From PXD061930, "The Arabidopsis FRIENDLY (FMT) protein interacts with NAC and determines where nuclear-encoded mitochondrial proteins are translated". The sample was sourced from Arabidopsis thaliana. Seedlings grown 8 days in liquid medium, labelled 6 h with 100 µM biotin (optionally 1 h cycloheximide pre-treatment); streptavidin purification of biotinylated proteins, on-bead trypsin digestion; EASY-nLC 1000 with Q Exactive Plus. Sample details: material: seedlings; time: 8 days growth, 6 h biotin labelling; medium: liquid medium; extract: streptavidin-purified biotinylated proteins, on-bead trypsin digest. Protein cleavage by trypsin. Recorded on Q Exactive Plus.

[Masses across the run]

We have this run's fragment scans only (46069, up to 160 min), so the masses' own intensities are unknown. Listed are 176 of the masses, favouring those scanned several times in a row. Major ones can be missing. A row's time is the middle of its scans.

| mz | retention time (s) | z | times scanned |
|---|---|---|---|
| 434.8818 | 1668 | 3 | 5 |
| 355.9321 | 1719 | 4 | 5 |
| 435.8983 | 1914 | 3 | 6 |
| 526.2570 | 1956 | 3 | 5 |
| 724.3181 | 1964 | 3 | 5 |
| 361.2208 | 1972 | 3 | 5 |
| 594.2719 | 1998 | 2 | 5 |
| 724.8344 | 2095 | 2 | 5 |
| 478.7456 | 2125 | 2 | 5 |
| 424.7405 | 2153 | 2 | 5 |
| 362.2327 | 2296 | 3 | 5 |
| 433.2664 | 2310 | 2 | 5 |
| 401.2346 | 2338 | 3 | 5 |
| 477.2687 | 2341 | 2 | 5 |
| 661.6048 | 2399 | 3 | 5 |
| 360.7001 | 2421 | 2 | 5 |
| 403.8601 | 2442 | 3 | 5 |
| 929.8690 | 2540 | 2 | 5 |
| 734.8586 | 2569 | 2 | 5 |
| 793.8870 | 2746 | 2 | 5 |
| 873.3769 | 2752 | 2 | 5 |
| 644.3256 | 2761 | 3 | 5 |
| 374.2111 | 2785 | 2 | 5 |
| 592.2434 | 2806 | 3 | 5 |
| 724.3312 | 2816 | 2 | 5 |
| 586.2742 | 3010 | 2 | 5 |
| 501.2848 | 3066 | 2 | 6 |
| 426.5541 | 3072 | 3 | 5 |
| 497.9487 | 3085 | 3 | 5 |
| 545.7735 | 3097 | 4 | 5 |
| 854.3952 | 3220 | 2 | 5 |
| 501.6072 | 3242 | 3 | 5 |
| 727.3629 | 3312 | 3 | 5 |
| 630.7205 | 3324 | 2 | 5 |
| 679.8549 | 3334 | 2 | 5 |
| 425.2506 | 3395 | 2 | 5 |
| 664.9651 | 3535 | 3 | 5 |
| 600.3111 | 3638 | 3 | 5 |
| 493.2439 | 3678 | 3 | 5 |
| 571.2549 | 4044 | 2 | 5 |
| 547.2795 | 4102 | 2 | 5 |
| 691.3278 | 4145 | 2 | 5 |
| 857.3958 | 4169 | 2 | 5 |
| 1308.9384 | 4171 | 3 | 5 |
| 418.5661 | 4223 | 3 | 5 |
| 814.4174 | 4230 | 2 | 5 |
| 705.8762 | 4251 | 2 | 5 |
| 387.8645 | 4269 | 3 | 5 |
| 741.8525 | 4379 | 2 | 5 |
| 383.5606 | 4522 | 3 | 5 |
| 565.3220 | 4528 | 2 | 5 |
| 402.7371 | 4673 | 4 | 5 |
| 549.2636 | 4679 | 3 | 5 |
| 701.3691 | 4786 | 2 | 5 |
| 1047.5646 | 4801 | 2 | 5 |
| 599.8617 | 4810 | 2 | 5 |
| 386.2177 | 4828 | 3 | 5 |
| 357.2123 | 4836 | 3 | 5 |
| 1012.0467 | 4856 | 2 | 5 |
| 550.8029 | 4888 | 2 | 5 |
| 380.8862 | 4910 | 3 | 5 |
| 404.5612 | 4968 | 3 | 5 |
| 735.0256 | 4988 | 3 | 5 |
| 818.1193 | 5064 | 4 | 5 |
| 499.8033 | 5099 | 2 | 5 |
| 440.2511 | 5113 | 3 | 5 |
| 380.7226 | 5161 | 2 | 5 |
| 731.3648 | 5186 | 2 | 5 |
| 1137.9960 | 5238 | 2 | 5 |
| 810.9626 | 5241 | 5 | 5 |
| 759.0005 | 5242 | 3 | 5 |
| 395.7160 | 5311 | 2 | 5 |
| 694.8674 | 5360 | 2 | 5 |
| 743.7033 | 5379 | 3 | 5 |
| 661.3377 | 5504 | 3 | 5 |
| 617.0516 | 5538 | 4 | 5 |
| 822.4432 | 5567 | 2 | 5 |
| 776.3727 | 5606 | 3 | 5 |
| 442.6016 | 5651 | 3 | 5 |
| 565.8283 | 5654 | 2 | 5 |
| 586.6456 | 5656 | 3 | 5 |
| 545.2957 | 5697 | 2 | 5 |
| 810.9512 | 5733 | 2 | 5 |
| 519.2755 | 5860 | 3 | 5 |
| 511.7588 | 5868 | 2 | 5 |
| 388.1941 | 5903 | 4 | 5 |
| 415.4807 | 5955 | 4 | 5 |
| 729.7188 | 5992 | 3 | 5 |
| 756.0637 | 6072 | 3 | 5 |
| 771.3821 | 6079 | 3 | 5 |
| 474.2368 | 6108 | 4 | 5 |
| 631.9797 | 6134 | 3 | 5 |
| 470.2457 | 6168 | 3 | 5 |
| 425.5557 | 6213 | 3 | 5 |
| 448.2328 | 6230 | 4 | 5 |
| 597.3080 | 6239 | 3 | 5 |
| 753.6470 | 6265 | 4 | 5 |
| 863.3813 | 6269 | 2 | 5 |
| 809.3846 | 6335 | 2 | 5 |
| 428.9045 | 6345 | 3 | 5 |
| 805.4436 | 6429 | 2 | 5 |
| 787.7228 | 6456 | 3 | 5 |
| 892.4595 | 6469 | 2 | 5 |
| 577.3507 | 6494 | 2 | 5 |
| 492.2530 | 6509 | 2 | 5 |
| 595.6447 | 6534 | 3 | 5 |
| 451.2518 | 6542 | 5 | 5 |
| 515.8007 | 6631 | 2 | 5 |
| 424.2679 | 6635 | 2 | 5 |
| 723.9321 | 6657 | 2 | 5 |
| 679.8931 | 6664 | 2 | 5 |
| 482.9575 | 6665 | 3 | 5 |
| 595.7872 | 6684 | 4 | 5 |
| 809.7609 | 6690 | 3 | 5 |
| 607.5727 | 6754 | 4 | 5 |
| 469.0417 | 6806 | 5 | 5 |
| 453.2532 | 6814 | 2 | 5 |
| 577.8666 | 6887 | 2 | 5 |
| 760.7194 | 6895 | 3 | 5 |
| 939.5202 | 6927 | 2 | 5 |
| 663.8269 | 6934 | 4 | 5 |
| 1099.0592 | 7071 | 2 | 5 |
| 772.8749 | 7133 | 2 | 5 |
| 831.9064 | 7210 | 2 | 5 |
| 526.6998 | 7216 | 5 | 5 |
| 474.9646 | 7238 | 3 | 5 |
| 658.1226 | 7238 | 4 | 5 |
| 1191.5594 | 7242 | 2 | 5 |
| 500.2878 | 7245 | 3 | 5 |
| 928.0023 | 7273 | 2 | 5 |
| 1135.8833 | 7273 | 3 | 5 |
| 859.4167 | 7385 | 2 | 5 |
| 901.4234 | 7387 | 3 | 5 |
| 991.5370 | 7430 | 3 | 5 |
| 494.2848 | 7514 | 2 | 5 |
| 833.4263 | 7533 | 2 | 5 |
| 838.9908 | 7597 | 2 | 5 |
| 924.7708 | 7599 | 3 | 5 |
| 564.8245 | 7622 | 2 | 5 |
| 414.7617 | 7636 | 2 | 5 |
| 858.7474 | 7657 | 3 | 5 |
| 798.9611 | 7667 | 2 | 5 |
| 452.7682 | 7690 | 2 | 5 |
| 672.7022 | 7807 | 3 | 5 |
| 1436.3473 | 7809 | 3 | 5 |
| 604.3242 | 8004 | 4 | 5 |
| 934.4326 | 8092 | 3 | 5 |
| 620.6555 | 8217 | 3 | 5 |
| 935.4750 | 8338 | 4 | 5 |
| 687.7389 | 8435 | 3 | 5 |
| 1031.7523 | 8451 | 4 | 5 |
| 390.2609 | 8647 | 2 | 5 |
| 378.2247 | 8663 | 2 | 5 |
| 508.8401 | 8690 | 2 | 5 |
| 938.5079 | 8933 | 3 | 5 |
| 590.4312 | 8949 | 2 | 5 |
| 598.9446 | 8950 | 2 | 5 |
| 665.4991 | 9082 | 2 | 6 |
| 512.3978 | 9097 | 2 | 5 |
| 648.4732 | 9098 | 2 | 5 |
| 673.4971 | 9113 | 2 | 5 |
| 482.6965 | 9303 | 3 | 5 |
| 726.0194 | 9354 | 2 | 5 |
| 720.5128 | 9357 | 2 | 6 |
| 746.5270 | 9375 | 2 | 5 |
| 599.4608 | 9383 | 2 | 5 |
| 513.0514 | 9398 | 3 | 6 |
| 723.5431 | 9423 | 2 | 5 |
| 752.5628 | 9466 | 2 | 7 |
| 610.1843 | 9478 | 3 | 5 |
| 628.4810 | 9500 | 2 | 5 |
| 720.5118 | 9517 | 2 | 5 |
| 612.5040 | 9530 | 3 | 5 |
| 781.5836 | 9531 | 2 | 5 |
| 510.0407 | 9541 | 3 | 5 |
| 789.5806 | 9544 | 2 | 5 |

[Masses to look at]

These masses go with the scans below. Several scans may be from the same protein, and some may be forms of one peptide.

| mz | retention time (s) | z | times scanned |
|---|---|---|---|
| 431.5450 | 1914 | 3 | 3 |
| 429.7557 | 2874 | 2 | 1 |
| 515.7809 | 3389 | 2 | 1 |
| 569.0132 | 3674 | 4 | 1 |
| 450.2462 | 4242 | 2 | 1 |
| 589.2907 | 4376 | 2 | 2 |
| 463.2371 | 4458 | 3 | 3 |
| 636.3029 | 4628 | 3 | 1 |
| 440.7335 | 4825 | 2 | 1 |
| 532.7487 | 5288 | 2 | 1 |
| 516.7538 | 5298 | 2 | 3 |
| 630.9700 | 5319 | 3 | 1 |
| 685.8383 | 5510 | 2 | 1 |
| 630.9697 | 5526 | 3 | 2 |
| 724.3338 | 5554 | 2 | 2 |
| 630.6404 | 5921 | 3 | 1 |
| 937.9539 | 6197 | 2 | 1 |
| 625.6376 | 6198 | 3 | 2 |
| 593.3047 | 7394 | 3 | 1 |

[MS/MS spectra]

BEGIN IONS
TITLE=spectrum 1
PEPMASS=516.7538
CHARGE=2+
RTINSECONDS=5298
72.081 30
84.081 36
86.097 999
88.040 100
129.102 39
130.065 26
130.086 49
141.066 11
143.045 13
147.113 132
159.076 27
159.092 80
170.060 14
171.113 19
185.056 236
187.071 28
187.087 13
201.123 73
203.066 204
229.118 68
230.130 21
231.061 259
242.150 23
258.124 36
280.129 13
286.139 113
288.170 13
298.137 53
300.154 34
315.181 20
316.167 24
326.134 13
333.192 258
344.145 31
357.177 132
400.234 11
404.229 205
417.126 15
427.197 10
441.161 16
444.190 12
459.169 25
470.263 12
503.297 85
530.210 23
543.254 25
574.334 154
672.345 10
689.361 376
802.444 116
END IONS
Top candidate: DDIDAVAWK (confidence 0.99)
Source protein: Phragmoplastin DRP1C (DRP1C, Q8LF21)
Labelled peaks: 72.081 Imm-V; 84.081 Imm-K-NH3; 86.097 Imm-L/I; 88.040 a1; 129.102 y1-H2O; 130.086 y1-NH3; 147.113 y1; 159.076 int DA-CO; 159.092 Imm-W; 171.113 int AV; 187.071 int DA; 201.123 int DI-CO; 203.066 a2; 229.118 int DI; 230.130 int AW-CO; 231.061 b2; 242.150 int AVA; 258.124 int AW; 286.139 int DAV; 300.154 int IDA; 315.181 y2-H2O; 316.167 y2-NH3; 326.134 b3-H2O; 333.192 y2; 344.145 b3; 357.177 int DAVA; 404.229 y3; 441.161 b4-H2O; 459.169 b4; 503.297 y4; 530.210 b5; 574.334 y5; 689.361 y6; 802.444 y7

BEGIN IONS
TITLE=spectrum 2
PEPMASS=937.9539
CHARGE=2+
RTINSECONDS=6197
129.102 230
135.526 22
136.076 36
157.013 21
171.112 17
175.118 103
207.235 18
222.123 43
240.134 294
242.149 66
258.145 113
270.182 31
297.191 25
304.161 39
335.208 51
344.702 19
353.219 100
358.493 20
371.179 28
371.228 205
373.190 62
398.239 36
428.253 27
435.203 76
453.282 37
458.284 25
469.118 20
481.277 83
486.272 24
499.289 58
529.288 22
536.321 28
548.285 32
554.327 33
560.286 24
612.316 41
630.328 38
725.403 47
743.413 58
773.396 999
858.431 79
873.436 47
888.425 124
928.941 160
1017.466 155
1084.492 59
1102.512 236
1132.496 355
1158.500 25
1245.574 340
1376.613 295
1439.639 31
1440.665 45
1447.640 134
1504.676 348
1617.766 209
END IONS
Top candidate: EKLGAMLDEDPQLMER (confidence 0.99)
Source protein: Phragmoplastin DRP1C (DRP1C, Q8LF21)
Labelled peaks: 171.112 int LG; 175.118 y1; 240.134 b2-H2O; 242.149 int QL; 258.145 b2; 304.161 y2; 353.219 b3-H2O; 371.228 b3; 373.190 int QLM; 428.253 b4; 435.203 y3; 481.277 b5-H2O; 499.289 b5; 548.285 y4; 612.316 b6-H2O; 630.328 b6; 725.403 b7-H2O; 743.413 b7; 773.396 y6; 858.431 b8; 873.436 y15(2+); 888.425 y7; 928.941 precursor-H2O(2+); 1017.466 y8; 1084.492 b10-H2O; 1102.512 b10; 1132.496 y9; 1245.574 y10; 1376.613 y11; 1447.640 y12; 1504.676 y13; 1617.766 y14

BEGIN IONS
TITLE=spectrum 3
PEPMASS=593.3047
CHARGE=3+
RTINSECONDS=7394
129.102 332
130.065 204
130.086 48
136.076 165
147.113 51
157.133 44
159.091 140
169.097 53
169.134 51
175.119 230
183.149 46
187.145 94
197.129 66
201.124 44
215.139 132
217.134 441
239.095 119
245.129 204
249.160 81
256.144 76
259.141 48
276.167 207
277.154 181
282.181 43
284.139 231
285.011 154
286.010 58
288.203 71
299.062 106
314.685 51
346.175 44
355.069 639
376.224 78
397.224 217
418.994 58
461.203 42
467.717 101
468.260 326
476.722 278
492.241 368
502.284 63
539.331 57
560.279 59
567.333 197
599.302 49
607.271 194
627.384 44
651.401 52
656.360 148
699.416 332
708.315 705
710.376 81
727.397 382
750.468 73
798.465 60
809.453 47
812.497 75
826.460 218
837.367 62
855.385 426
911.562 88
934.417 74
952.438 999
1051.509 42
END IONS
Top candidate: KMPWLAVPFTDSETR (confidence 0.99)
Source protein: Probable nucleoredoxin 1 (At1g60420, O80763)
Labelled peaks: 159.091 Imm-W; 169.134 int VP-CO; 175.119 y1; 197.129 int VP; 217.134 int PF-CO; 245.129 int PF; 256.144 int PW-CO; 259.141 y2-NH3; 276.167 y2; 284.139 int PW; 346.175 int PFT; 397.224 int PWL; 461.203 int PFTD; 467.717 y8-H2O(2+); 468.260 int PWLA; 476.722 y8(2+); 492.241 y4; 567.333 int PWLAV; 607.271 y5; 656.360 b5; 708.315 y6; 710.376 b6-NH3; 727.397 b6; 798.465 a7; 826.460 b7; 837.367 y7-H2O; 855.385 y7; 952.438 y8; 1051.509 y9

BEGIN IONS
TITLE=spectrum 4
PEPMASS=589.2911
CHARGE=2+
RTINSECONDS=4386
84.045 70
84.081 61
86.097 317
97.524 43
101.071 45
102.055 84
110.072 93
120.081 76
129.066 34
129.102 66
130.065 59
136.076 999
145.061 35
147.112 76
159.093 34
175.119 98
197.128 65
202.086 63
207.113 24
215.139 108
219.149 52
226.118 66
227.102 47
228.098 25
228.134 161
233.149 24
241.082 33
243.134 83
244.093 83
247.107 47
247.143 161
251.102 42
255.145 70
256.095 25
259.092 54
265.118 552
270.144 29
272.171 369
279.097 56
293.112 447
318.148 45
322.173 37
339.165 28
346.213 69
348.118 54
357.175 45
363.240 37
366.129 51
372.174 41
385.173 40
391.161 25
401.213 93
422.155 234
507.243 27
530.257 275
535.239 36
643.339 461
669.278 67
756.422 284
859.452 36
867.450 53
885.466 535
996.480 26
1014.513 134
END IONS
Top candidate: YEEIIEEPR (confidence 0.99)
Source protein: Cytosolic sulfotransferase 11 (SOT11, Q8RV79)
Labelled peaks: 84.045 Imm-E-H2O; 86.097 Imm-L/I; 102.055 Imm-E; 136.076 Imm-Y; 175.119 y1; 215.139 int EI-CO; 227.102 int EP; 241.082 int EE-H2O; 243.134 int EI; 255.145 y2-NH3; 259.092 int EE; 265.118 a2; 272.171 y2; 293.112 b2; 322.173 y5(2+); 372.174 int EEI; 401.213 y3; 422.155 b3; 507.243 a4; 530.257 y4; 535.239 b4; 643.339 y5; 756.422 y6; 867.450 y7-H2O; 885.466 y7; 1014.513 y8

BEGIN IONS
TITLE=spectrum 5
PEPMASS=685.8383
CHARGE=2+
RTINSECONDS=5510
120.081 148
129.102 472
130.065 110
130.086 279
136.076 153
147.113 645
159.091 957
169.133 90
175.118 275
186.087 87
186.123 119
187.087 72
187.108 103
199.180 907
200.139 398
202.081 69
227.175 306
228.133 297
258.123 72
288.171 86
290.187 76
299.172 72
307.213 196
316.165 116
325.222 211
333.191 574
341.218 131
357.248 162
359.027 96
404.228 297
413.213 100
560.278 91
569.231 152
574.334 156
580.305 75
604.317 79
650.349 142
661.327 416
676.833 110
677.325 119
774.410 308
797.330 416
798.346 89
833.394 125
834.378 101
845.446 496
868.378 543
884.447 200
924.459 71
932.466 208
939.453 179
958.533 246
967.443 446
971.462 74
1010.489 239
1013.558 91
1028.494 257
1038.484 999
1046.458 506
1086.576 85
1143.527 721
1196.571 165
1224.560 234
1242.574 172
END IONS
Compared with scan 1, the neutral mass is about 338.17 Da heavier. The peaks in common include that scan's y1, y2, y3 and y5. Shifted by that mass: scan 1's b2 to 569.231 (b5 here), b5 to 868.378 (b8 here).
Top candidate: (pyro)-QARDDIDAVAWK (confidence 0.99)
Source protein: Phragmoplastin DRP1C (DRP1C, Q8LF21)
Labelled peaks: 129.102 y1-H2O; 130.086 y1-NH3; 147.113 y1; 159.091 Imm-W; 316.165 y2-NH3; 333.191 y2; 404.228 y3; 569.231 b5; 574.334 y5; 676.833 precursor-H2O(2+); 677.325 precursor-NH3(2+); 868.378 b8; 939.453 a9; 967.443 b9; 1010.489 a10; 1038.484 b10; 1196.571 a11; 1224.560 b11

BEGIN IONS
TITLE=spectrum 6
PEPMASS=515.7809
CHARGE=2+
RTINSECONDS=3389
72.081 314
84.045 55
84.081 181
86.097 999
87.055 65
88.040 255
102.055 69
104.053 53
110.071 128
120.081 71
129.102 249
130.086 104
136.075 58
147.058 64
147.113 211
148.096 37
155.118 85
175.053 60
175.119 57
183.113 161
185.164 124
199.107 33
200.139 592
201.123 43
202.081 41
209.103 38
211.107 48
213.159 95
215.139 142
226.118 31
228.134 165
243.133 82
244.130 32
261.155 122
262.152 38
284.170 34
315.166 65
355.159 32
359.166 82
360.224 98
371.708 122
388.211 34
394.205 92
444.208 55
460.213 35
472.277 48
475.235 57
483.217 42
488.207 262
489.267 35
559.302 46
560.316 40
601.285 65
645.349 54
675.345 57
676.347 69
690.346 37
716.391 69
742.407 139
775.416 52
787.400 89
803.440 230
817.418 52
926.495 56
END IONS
Top candidate: NLSNLEVNK (confidence 0.99)
Source protein: Cytosolic sulfotransferase 11 (SOT11, Q8RV79)
Labelled peaks: 72.081 Imm-V; 84.045 Imm-E-H2O; 84.081 Imm-K-NH3; 86.097 Imm-L/I; 87.055 a1; 102.055 Imm-E; 129.102 y1-H2O; 130.086 y1-NH3; 147.113 y1; 183.113 int LS-H2O; 200.139 a2; 201.123 int LS; 202.081 int SN; 211.107 b2-NH3; 215.139 int LE-CO; 228.134 b2; 243.133 int LE; 244.130 y2-NH3; 261.155 y2; 315.166 b3; 360.224 y3; 444.208 int SNLE; 489.267 y4; 716.391 y6

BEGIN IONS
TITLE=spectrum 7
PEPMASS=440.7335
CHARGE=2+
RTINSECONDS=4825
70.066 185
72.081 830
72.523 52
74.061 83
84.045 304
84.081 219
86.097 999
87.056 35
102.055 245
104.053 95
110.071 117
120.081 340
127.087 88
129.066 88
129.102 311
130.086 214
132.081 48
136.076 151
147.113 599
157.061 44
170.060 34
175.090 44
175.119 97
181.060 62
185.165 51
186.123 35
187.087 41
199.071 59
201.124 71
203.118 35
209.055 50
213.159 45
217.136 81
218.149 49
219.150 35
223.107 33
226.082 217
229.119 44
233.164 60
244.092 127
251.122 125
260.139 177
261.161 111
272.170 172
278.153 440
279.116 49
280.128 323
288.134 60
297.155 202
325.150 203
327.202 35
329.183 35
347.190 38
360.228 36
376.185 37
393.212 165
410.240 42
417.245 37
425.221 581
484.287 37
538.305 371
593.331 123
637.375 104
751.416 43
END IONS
Top candidate: ENVLFMK (confidence 0.99)
Source protein: Cytosolic sulfotransferase 11 (SOT11, Q8RV79)
Labelled peaks: 72.081 Imm-V; 84.045 Imm-E-H2O; 84.081 Imm-K-NH3; 86.097 Imm-L/I; 87.056 Imm-N; 102.055 a1; 104.053 Imm-M; 120.081 Imm-F; 129.102 y1-H2O; 130.086 y1-NH3; 147.113 y1; 185.165 int VL-CO; 213.159 int VL; 226.082 b2-H2O; 233.164 int LF-CO; 244.092 b2; 251.122 int FM-CO; 261.161 int LF; 278.153 y2; 279.116 int FM; 325.150 b3-H2O; 327.202 int NVL; 360.228 int VLF; 425.221 y3; 538.305 y4; 637.375 y5; 751.416 y6

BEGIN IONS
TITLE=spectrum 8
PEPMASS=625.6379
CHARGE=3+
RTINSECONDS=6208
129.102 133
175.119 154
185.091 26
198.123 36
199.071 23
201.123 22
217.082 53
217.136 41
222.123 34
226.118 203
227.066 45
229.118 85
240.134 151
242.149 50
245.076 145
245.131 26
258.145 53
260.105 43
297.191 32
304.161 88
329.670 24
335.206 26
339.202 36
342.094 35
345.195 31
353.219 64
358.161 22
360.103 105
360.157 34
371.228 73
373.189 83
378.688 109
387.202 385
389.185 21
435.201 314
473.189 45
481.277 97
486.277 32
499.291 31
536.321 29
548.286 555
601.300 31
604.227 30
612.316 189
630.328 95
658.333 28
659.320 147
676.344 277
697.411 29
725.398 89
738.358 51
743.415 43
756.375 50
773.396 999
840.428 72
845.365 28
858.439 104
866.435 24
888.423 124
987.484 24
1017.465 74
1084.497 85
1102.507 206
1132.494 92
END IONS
Same neutral mass as scan 2, in a different charge state and at about the same time. Recurring here: scan 2's y1, y2, y3, y4, y6, y7, y8 and y9.
Top candidate: EKLGAMLDEDPQLMER (confidence 0.99)
Source protein: Phragmoplastin DRP1C (DRP1C, Q8LF21)
Labelled peaks: 175.119 y1; 198.123 int PQ-CO; 201.123 int LD-CO; 217.082 int DE-CO; 217.136 int ML-CO; 226.118 int PQ; 227.066 int DE-H2O; 229.118 int LD; 240.134 b2-H2O; 242.149 int QL; 245.076 int DE; 245.131 int ML; 258.145 b2; 260.105 int GAM; 304.161 y2; 329.670 y5-H2O(2+); 339.202 int PQL; 342.094 int DED-H2O; 353.219 b3-H2O; 358.161 int LDE; 360.103 int DED; 360.157 int MLD; 371.228 b3; 373.189 int QLM; 378.688 y6-NH3(2+); 387.202 y6(2+); 435.201 y3; 473.189 int LDED; 481.277 b5-H2O; 499.291 b5; 548.286 y4; 612.316 b6-H2O; 630.328 b6; 658.333 y5-H2O; 659.320 y5-NH3; 676.344 y5; 725.398 b7-H2O; 743.415 b7; 756.375 y6-NH3; 773.396 y6; 840.428 b8-H2O; 858.439 b8; 888.423 y7; 987.484 b9; 1017.465 y8; 1084.497 b10-H2O; 1102.507 b10; 1132.494 y9

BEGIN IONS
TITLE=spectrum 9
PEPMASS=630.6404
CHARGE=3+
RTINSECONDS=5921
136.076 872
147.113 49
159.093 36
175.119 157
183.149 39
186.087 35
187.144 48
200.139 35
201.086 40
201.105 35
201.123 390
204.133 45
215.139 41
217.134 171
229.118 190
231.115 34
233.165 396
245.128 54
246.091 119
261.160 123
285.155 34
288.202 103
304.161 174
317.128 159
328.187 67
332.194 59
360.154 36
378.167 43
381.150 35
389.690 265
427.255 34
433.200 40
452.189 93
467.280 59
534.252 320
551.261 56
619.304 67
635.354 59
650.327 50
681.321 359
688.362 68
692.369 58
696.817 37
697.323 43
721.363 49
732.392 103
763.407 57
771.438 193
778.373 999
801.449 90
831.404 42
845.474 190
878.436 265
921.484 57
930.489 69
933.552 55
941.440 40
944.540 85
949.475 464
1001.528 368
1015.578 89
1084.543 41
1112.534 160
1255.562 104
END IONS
Top candidate: DLVVAHGADAYPFTEER (confidence 0.99)
Source protein: Probable nucleoredoxin 1 (At1g60420, O80763)
Labelled peaks: 136.076 Imm-Y; 175.119 y1; 201.123 a2; 217.134 int PF-CO; 229.118 b2; 245.128 int PF; 304.161 y2; 328.187 b3; 360.154 int FTE-H2O; 378.167 int FTE; 381.150 int HGAD; 389.690 y6(2+); 427.255 b4; 433.200 y3; 534.252 y4; 635.354 b6; 681.321 y5; 692.369 b7; 696.817 y12(2+); 697.323 y12(2+) 13C; 763.407 b8; 778.373 y6; 831.404 y15(2+); 878.436 b9; 921.484 a10; 941.440 y7; 949.475 b10; 1084.543 a11; 1112.534 b11; 1255.562 y11

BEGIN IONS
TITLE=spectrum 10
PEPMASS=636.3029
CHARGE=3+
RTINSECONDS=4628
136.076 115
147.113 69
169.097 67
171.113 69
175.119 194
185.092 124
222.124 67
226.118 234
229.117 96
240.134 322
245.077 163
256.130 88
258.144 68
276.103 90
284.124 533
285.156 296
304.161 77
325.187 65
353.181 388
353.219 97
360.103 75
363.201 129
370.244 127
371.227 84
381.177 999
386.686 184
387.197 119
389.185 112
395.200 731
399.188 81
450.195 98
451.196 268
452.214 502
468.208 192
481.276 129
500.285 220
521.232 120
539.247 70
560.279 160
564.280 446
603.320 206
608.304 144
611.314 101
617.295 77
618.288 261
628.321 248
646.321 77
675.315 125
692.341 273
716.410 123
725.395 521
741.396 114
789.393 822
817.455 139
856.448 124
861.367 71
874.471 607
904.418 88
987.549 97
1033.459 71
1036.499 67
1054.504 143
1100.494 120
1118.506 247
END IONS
Relative to scan 2, the neutral mass is about 31.99 Da heavier. Shared peaks include that scan's b2, b3, y1 and y2.
Top candidate: EKLGAM(ox)LDEDPQLM(ox)ER (confidence 0.99)
Source protein: Phragmoplastin DRP1C (DRP1C, Q8LF21)
Labelled peaks: 175.119 y1; 240.134 b2-H2O; 258.144 b2; 276.103 int GAM(ox); 304.161 y2; 353.219 b3-H2O; 360.103 int DED; 363.201 y6-CH4SO(2+); 370.244 int KLGA; 371.227 b3; 386.686 y6-NH3(2+); 387.197 y3-CH4SO; 389.185 int QLM(ox); 395.200 y6(2+); 451.196 y3; 481.276 b5-H2O; 500.285 y4-CH4SO; 564.280 y4; 646.321 b6; 675.315 y5-NH3; 692.341 y5; 725.395 y6-CH4SO; 741.396 b7-H2O; 789.393 y6; 904.418 y7; 1033.459 y8; 1054.504 b10-CH4SO; 1100.494 b10-H2O; 1118.506 b10

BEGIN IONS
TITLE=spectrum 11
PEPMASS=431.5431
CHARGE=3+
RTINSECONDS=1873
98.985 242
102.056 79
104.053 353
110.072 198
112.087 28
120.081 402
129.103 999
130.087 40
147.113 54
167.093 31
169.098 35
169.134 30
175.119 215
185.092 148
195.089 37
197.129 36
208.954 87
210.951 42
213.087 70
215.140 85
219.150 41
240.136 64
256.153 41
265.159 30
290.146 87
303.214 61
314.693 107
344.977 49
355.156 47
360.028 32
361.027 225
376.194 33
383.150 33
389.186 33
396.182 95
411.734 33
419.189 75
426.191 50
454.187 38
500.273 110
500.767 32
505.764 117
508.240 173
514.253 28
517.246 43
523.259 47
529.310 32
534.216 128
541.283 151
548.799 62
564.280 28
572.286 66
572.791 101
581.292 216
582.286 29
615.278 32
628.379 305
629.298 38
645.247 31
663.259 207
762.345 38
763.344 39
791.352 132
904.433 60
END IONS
Top candidate: MKEIKEDEDR (confidence 0.99)
Source protein: Probable nucleoredoxin 1 (At1g60420, O80763)
Labelled peaks: 102.056 Imm-E; 104.053 Imm-M; 112.087 Imm-R-NH3; 175.119 y1; 290.146 y2; 389.186 b3; 396.182 y6(2+); 419.189 y3; 500.273 int EIKE; 508.240 y8-H2O(2+); 517.246 y8(2+); 534.216 y4; 572.286 y9-H2O(2+); 581.292 y9(2+); 645.247 y5-H2O; 663.259 y5; 791.352 y6; 904.433 y7

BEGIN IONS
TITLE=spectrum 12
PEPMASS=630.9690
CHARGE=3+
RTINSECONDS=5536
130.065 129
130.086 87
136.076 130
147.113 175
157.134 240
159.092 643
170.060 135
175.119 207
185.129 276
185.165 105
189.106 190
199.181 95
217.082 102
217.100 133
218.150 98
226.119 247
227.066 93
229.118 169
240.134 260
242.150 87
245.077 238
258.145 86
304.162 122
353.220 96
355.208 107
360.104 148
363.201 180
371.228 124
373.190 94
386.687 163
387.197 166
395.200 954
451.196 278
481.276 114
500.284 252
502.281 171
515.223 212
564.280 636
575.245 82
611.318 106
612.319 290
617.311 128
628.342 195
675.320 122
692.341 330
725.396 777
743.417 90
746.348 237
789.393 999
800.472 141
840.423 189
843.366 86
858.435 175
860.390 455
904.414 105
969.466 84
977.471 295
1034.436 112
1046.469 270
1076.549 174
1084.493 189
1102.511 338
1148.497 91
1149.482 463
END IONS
Against scan 10, the neutral mass is about 16.00 Da lighter. The peaks in common include that scan's y1, y2, y3, y4, y5, y6, y6(2+) and y7. Moved by the same mass: scan 10's b10 to 1102.511.
Top candidate: EKLGAMLDEDPQLM(ox)ER (confidence 0.99)
Source protein: Phragmoplastin DRP1C (DRP1C, Q8LF21)
Labelled peaks: 175.119 y1; 217.082 int DE-CO; 217.100 y3-H2O(2+); 226.119 int PQ; 227.066 int DE-H2O; 229.118 int LD; 240.134 b2-H2O; 242.150 int QL; 245.077 int DE; 258.145 b2; 304.162 y2; 353.220 b3-H2O; 360.104 int DED; 363.201 b7-H2O(2+); 371.228 b3; 373.190 int LGAM; 386.687 y6-NH3(2+); 387.197 y3-CH4SO; 395.200 y6(2+); 451.196 y3; 481.276 b5-H2O; 500.284 y4-CH4SO; 564.280 y4; 612.319 b6-H2O; 628.342 y5-CH4SO; 675.320 y5-NH3; 692.341 y5; 725.396 b7-H2O; 743.417 b7; 789.393 y6; 840.423 b8-H2O; 858.435 b8; 904.414 y7; 969.466 b9-H2O; 1084.493 b10-H2O; 1102.511 b10; 1148.497 y9

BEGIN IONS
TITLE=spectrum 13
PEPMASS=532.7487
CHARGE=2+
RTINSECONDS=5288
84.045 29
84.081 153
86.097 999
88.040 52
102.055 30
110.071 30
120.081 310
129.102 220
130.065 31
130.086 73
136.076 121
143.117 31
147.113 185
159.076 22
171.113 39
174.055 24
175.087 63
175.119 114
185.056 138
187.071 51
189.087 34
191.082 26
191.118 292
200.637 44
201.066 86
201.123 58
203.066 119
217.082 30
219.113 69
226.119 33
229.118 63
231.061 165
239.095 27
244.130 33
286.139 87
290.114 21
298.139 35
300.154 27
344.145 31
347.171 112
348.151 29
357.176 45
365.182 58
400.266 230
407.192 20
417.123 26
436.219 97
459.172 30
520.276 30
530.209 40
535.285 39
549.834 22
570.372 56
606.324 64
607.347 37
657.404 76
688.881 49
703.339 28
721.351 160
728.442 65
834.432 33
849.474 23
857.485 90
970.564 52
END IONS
Against scan 1, the neutral mass is about 31.99 Da heavier. Recurring here: scan 1's b2, b3, b4, b5 and y1. Shifted by that mass: scan 1's y2 to 365.182, y3 to 436.219, y4 to 535.285, y5 to 606.324, y6 to 721.351.
Top candidate: DDIDAVAW(diox)K (confidence 0.90)
Source protein: Phragmoplastin DRP1C (DRP1C, Q8LF21)
Labelled peaks: 84.081 Imm-K-NH3; 86.097 Imm-L/I; 88.040 a1; 129.102 y1-H2O; 130.086 y1-NH3; 147.113 y1; 203.066 a2; 231.061 b2; 286.139 int DAV; 300.154 int IDA; 344.145 b3; 347.171 y2-H2O; 348.151 y2-NH3; 357.176 int DAVA; 365.182 y2; 436.219 y3; 459.172 b4; 530.209 b5; 535.285 y4; 606.324 y5; 703.339 y6-H2O; 721.351 y6; 834.432 y7

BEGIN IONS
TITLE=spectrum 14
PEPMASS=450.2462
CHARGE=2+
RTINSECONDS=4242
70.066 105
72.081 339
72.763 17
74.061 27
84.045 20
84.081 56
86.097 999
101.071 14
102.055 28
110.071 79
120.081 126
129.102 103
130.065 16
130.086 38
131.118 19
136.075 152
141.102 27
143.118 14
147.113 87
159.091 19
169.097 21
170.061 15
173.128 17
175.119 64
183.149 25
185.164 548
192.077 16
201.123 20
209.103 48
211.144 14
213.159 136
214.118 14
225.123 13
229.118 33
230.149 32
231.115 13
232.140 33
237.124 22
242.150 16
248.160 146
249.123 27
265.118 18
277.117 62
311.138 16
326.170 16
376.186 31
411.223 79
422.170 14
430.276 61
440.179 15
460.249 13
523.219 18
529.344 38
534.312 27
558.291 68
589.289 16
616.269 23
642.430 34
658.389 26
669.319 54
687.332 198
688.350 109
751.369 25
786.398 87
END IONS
Top candidate: LVEFYTK (confidence 0.99)
Source protein: Probable nucleoredoxin 1 (At1g60420, O80763)
Labelled peaks: 72.081 Imm-V; 74.061 Imm-T; 84.045 Imm-E-H2O; 84.081 Imm-K-NH3; 86.097 Imm-L/I; 102.055 Imm-E; 120.081 Imm-F; 129.102 y1-H2O; 130.086 y1-NH3; 136.075 Imm-Y; 147.113 y1; 185.164 a2; 201.123 int VE-CO; 213.159 b2; 229.118 int VE; 230.149 y2-H2O; 237.124 int YT-CO; 248.160 y2; 249.123 int EF-CO; 265.118 int YT; 277.117 int EF; 311.138 int FY; 376.186 int VEF; 411.223 y3; 422.170 int EFY-H2O; 440.179 int EFY; 558.291 y4; 669.319 y5-H2O; 687.332 y5; 786.398 y6

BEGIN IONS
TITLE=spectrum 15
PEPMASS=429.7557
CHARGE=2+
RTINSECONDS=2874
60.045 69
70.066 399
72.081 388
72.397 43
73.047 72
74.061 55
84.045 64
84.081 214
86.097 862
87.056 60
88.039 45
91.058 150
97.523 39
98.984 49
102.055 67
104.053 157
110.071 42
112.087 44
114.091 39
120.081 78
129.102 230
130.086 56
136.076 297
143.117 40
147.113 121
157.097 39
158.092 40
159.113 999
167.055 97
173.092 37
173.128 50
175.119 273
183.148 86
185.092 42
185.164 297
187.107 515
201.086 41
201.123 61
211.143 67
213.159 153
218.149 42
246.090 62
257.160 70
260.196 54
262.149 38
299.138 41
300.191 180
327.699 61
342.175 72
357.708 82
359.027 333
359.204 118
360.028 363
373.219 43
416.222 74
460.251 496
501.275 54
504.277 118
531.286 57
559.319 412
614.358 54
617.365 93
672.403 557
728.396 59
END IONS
Top candidate: SVLVTPSR (confidence 0.99)
Source protein: Probable nucleoredoxin 1 (At1g60420, O80763)
Labelled peaks: 60.045 a1; 70.066 Imm-P; 72.081 Imm-V; 74.061 Imm-T; 86.097 Imm-L/I; 112.087 Imm-R-NH3; 157.097 int PS-CO; 158.092 y1-NH3; 159.113 a2; 173.128 int VT-CO; 175.119 y1; 185.092 int PS; 185.164 int VL-CO; 187.107 b2; 201.123 int VT; 213.159 int VL; 262.149 y2; 300.191 b3; 327.699 y6-H2O(2+); 342.175 y3-NH3; 359.204 y3; 460.251 y4; 559.319 y5; 672.403 y6

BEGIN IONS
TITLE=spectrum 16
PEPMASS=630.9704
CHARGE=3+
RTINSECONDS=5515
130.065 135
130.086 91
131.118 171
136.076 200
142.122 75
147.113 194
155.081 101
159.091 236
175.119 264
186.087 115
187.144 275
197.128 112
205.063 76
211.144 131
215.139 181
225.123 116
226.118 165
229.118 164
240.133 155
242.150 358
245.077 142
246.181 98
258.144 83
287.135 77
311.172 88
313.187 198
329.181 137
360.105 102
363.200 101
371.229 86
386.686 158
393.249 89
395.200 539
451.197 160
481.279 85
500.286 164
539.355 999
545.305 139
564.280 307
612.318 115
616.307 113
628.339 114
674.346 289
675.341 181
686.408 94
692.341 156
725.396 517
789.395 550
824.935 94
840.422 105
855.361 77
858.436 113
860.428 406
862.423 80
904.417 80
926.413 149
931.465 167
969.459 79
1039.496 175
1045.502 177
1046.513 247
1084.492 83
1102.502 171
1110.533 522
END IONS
Same precursor as scan 12 and at about the same time. Recurring here: that scan's b10, y1, y3, y4, y5, y6, y6(2+) and y7.
Top candidate: EKLGAMLDEDPQLM(ox)ER (confidence 0.99)
Source protein: Phragmoplastin DRP1C (DRP1C, Q8LF21)
Labelled peaks: 175.119 y1; 240.133 b2-H2O; 242.150 int LGA; 258.144 b2; 287.135 y2-NH3; 360.105 int DED; 363.200 b7-H2O(2+); 371.229 b3; 386.686 y6-NH3(2+); 395.200 y6(2+); 451.197 y3; 481.279 b5-H2O; 500.286 y4-CH4SO; 564.280 y4; 612.318 b6-H2O; 628.339 y5-CH4SO; 692.341 y5; 725.396 b7-H2O; 789.395 y6; 840.422 b8-H2O; 858.436 b8; 904.417 y7; 969.459 y8-CH4SO; 1084.492 b10-H2O; 1102.502 b10

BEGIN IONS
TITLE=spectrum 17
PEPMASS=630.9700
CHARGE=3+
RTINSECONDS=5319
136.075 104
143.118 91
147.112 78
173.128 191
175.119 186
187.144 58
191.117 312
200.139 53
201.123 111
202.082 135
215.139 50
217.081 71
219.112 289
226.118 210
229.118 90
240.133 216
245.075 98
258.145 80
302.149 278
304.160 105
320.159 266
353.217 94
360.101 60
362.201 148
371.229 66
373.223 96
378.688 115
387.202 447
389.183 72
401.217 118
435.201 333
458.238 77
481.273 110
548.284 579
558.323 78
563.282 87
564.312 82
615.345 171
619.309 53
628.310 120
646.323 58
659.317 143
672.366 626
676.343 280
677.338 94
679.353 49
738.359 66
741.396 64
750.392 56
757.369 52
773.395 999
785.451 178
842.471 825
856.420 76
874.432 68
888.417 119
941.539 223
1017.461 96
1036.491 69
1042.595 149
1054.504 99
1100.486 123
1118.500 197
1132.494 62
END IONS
Same precursor as scan 16, but 3 min earlier. A modification may sit on another residue here, which would move the fragments between the two sites. Shared peaks include scan 16's b2, b3 and y1.
Top candidate: EKLGAM(ox)LDEDPQLMER (confidence 0.99)
Source protein: Phragmoplastin DRP1C (DRP1C, Q8LF21)
Labelled peaks: 175.119 y1; 201.123 int LD-CO; 217.081 int DE-CO; 226.118 int PQ; 229.118 int LD; 240.133 b2-H2O; 245.075 int DE; 258.145 b2; 304.160 y2; 353.217 b3-H2O; 360.101 int DED; 371.229 b3; 378.688 y6-NH3(2+); 387.202 y6(2+); 389.183 int LGAM(ox); 435.201 y3; 481.273 b5-H2O; 548.284 y4; 628.310 b6-H2O; 646.323 b6; 659.317 y5-NH3; 676.343 y5; 741.396 b7-H2O; 773.395 y6; 856.420 b8-H2O; 874.432 b8; 888.417 y7; 1017.461 y8; 1054.504 b10-CH4SO; 1100.486 b10-H2O; 1118.500 b10; 1132.494 y9

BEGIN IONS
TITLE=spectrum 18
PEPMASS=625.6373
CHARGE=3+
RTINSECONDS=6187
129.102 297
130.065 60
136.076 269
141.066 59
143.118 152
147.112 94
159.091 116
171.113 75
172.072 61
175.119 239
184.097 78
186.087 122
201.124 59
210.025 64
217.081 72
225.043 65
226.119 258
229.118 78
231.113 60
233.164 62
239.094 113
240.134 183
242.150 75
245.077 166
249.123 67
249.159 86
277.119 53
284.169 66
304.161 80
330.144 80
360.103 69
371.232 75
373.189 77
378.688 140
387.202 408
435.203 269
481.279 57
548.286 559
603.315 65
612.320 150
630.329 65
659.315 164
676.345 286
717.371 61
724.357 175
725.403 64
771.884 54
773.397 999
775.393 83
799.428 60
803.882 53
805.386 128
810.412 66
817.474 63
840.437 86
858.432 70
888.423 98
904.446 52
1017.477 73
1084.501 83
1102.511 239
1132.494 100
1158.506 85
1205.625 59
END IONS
Same precursor as scan 8 and at about the same time. Recurring here: that scan's y3, y4, y5, y6, y6(2+), y7, y8 and y9.
Top candidate: EKLGAMLDEDPQLMER (confidence 0.99)
Source protein: Phragmoplastin DRP1C (DRP1C, Q8LF21)
Labelled peaks: 143.118 int LG-CO; 171.113 int LG; 175.119 y1; 201.124 int LD-CO; 217.081 int DE-CO; 226.119 int PQ; 229.118 int LD; 240.134 b2-H2O; 242.150 int QL; 245.077 int DE; 304.161 y2; 360.103 int DED; 371.232 b3; 373.189 int QLM; 378.688 y6-NH3(2+); 387.202 y6(2+); 435.203 y3; 481.279 b5-H2O; 548.286 y4; 612.320 b6-H2O; 630.329 b6; 659.315 y5-NH3; 676.345 y5; 725.403 b7-H2O; 773.397 y6; 840.437 b8-H2O; 858.432 b8; 888.423 y7; 1017.477 y8; 1084.501 b10-H2O; 1102.511 b10; 1132.494 y9

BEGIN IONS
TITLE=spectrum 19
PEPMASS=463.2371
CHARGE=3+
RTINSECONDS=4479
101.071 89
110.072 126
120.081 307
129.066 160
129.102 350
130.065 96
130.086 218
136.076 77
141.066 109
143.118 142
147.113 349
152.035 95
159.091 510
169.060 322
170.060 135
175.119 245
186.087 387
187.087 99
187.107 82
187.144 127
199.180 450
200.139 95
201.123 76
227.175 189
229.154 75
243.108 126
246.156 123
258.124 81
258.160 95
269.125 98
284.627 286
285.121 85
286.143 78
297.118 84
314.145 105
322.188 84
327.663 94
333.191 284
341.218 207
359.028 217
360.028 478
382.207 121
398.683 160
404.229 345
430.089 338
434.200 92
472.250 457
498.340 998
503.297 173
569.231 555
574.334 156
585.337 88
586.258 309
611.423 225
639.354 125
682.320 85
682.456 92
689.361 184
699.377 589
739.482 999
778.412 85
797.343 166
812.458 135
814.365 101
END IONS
Compared with scan 5, this peptide measures about 17.03 Da heavier. Recurring here: scan 5's y1, y2, y3 and y5. Moved by the same mass: that scan's b5 to 586.258.
Top candidate: QARDDIDAVAWK (confidence 0.99)
Source protein: Phragmoplastin DRP1C (DRP1C, Q8LF21)
Labelled peaks: 101.071 a1; 129.102 y1-H2O; 130.086 y1-NH3; 147.113 y1; 159.091 Imm-W; 284.627 b5-H2O(2+); 285.121 b5-NH3(2+); 333.191 y2; 398.683 b7-H2O(2+); 404.229 y3; 434.200 b8-H2O(2+); 503.297 y4; 569.231 b5-NH3; 574.334 y5; 586.258 b5; 682.320 b6-NH3; 689.361 y6; 797.343 b7-NH3; 814.365 b7

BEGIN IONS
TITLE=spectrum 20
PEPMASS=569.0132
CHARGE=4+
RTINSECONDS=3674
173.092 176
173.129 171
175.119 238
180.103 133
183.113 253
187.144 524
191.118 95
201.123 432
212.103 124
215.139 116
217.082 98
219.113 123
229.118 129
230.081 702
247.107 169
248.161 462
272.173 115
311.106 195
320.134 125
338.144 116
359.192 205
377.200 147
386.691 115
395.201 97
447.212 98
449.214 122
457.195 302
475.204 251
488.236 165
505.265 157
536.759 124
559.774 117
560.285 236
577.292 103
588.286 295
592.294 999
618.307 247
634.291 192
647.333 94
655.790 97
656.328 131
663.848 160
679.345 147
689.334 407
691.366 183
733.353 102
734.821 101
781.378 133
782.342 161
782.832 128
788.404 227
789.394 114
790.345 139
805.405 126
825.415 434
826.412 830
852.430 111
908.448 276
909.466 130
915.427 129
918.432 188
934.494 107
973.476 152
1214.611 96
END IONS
Top candidate: EAHHLPNYM(ox)KDDNVSQETK selected as M+1 (confidence 0.98)
Source protein: Cytosolic sulfotransferase 11 (SOT11, Q8RV79)
Labelled peaks: 173.092 a2; 180.103 y3-H2O(2+); 229.118 b6(3+); 248.161 y2; 320.134 b3-H2O; 338.144 b3; 359.192 y3-H2O; 377.200 y3; 447.212 a4; 457.195 b4-H2O; 475.204 b4; 488.236 y4-NH3; 505.265 y4; 588.286 b5; 592.294 y5; 655.790 y11(2+); 691.366 y6; 781.378 b7-H2O; 782.342 b13-H2O(2+); 782.832 b13-NH3(2+); 805.405 y7

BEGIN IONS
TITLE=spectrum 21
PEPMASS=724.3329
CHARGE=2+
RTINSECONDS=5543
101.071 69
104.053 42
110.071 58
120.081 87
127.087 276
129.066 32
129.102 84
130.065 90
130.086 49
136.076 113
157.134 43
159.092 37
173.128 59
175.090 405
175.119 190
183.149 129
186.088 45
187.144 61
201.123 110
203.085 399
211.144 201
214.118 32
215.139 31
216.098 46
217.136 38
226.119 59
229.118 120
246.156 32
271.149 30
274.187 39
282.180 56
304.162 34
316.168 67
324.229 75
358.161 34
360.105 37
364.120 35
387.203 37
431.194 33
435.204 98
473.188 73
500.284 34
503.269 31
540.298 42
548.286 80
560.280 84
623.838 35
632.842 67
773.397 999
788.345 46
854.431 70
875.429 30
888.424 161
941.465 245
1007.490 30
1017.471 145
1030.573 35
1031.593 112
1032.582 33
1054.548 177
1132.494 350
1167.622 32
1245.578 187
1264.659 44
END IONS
Against scan 18, the neutral mass is about 427.24 Da lighter. Shared peaks include that scan's y2, y3, y4, y6, y6(2+), y7, y8 and y9. Shifted by that mass: scan 18's b6 to 203.085 (b2 here), b8 to 431.194 (b4 here).
Top candidate: AMLDEDPQLMER (confidence 0.99)
Source protein: Phragmoplastin DRP1C (DRP1C, Q8LF21)
Labelled peaks: 101.071 Imm-Q; 104.053 Imm-M; 175.090 a2; 175.119 y1; 201.123 int LD-CO; 203.085 b2; 226.119 int PQ; 229.118 int LD; 304.162 y2; 316.168 b3; 358.161 int LDE; 360.105 int DED; 387.203 y6(2+); 431.194 b4; 435.204 y3; 473.188 int LDED; 548.286 y4; 773.397 y6; 888.424 y7; 1017.471 y8; 1132.494 y9; 1245.578 y10

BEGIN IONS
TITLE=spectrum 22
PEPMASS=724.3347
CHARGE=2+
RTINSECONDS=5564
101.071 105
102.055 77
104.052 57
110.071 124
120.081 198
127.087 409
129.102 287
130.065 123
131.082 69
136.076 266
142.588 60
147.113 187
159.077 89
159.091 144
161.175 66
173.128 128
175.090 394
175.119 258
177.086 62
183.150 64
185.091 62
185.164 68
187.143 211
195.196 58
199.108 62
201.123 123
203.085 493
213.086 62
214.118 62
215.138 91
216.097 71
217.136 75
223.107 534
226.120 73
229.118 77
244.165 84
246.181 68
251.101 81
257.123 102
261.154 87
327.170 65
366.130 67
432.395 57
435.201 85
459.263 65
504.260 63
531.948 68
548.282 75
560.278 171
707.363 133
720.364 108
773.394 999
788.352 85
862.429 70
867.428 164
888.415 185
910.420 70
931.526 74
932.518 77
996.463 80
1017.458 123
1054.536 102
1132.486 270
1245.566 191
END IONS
The same precursor as scan 21 and at about the same time. The peaks in common include that scan's y1, y3, y4, y6, y7, y8, y9 and y10.
Top candidate: AMLDEDPQLMER (confidence 0.99)
Source protein: Phragmoplastin DRP1C (DRP1C, Q8LF21)
Labelled peaks: 101.071 Imm-Q; 102.055 Imm-E; 104.052 Imm-M; 175.090 a2; 175.119 y1; 203.085 b2; 435.201 y3; 548.282 y4; 773.394 y6; 888.415 y7; 1017.458 y8; 1132.486 y9; 1245.566 y10

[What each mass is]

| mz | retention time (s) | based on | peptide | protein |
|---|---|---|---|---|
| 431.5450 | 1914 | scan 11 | MKEIKEDEDR | At1g60420 |
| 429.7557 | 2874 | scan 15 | SVLVTPSR | At1g60420 |
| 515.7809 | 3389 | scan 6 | NLSNLEVNK | SOT11 |
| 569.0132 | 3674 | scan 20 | EAHHLPNYM(ox)KDDNVSQETK selected as M+1 | SOT11 |
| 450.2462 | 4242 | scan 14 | LVEFYTK | At1g60420 |
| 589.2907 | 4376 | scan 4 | YEEIIEEPR | SOT11 |
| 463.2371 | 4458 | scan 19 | QARDDIDAVAWK | DRP1C |
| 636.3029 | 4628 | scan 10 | EKLGAM(ox)LDEDPQLM(ox)ER | DRP1C |
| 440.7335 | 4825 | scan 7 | ENVLFMK | SOT11 |
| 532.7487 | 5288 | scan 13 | DDIDAVAW(diox)K | DRP1C |
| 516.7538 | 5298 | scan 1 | DDIDAVAWK | DRP1C |
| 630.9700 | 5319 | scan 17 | EKLGAM(ox)LDEDPQLMER | DRP1C |
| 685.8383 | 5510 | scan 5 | (pyro)-QARDDIDAVAWK | DRP1C |
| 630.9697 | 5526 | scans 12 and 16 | EKLGAMLDEDPQLM(ox)ER | DRP1C |
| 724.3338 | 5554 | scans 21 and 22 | AMLDEDPQLMER | DRP1C |
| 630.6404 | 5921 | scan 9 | DLVVAHGADAYPFTEER | At1g60420 |
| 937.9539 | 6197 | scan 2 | EKLGAMLDEDPQLMER | DRP1C |
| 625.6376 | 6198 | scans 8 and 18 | EKLGAMLDEDPQLMER | DRP1C |
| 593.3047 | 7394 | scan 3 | KMPWLAVPFTDSETR | At1g60420 |

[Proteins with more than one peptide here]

- Scans 1, 2, 5, 8, 10, 12, 13, 16, 17, 18, 19, 21 and 22: 4 peptides of Phragmoplastin DRP1C (DRP1C, Q8LF21). These scans cover residues 575-590 and 603-614 of its 614 residues.
- Scans 3, 9, 11, 14 and 15: 5 peptides of Probable nucleoredoxin 1 (At1g60420, O80763). These scans cover residues 98-112, 160-169, 178-185, 225-231 and 463-479 of its 578 residues.
- Scans 4, 6, 7 and 20: 4 peptides of Cytosolic sulfotransferase 11 (SOT11, Q8RV79). These scans cover residues 26-44, 243-258 and 293-301 of its 351 residues.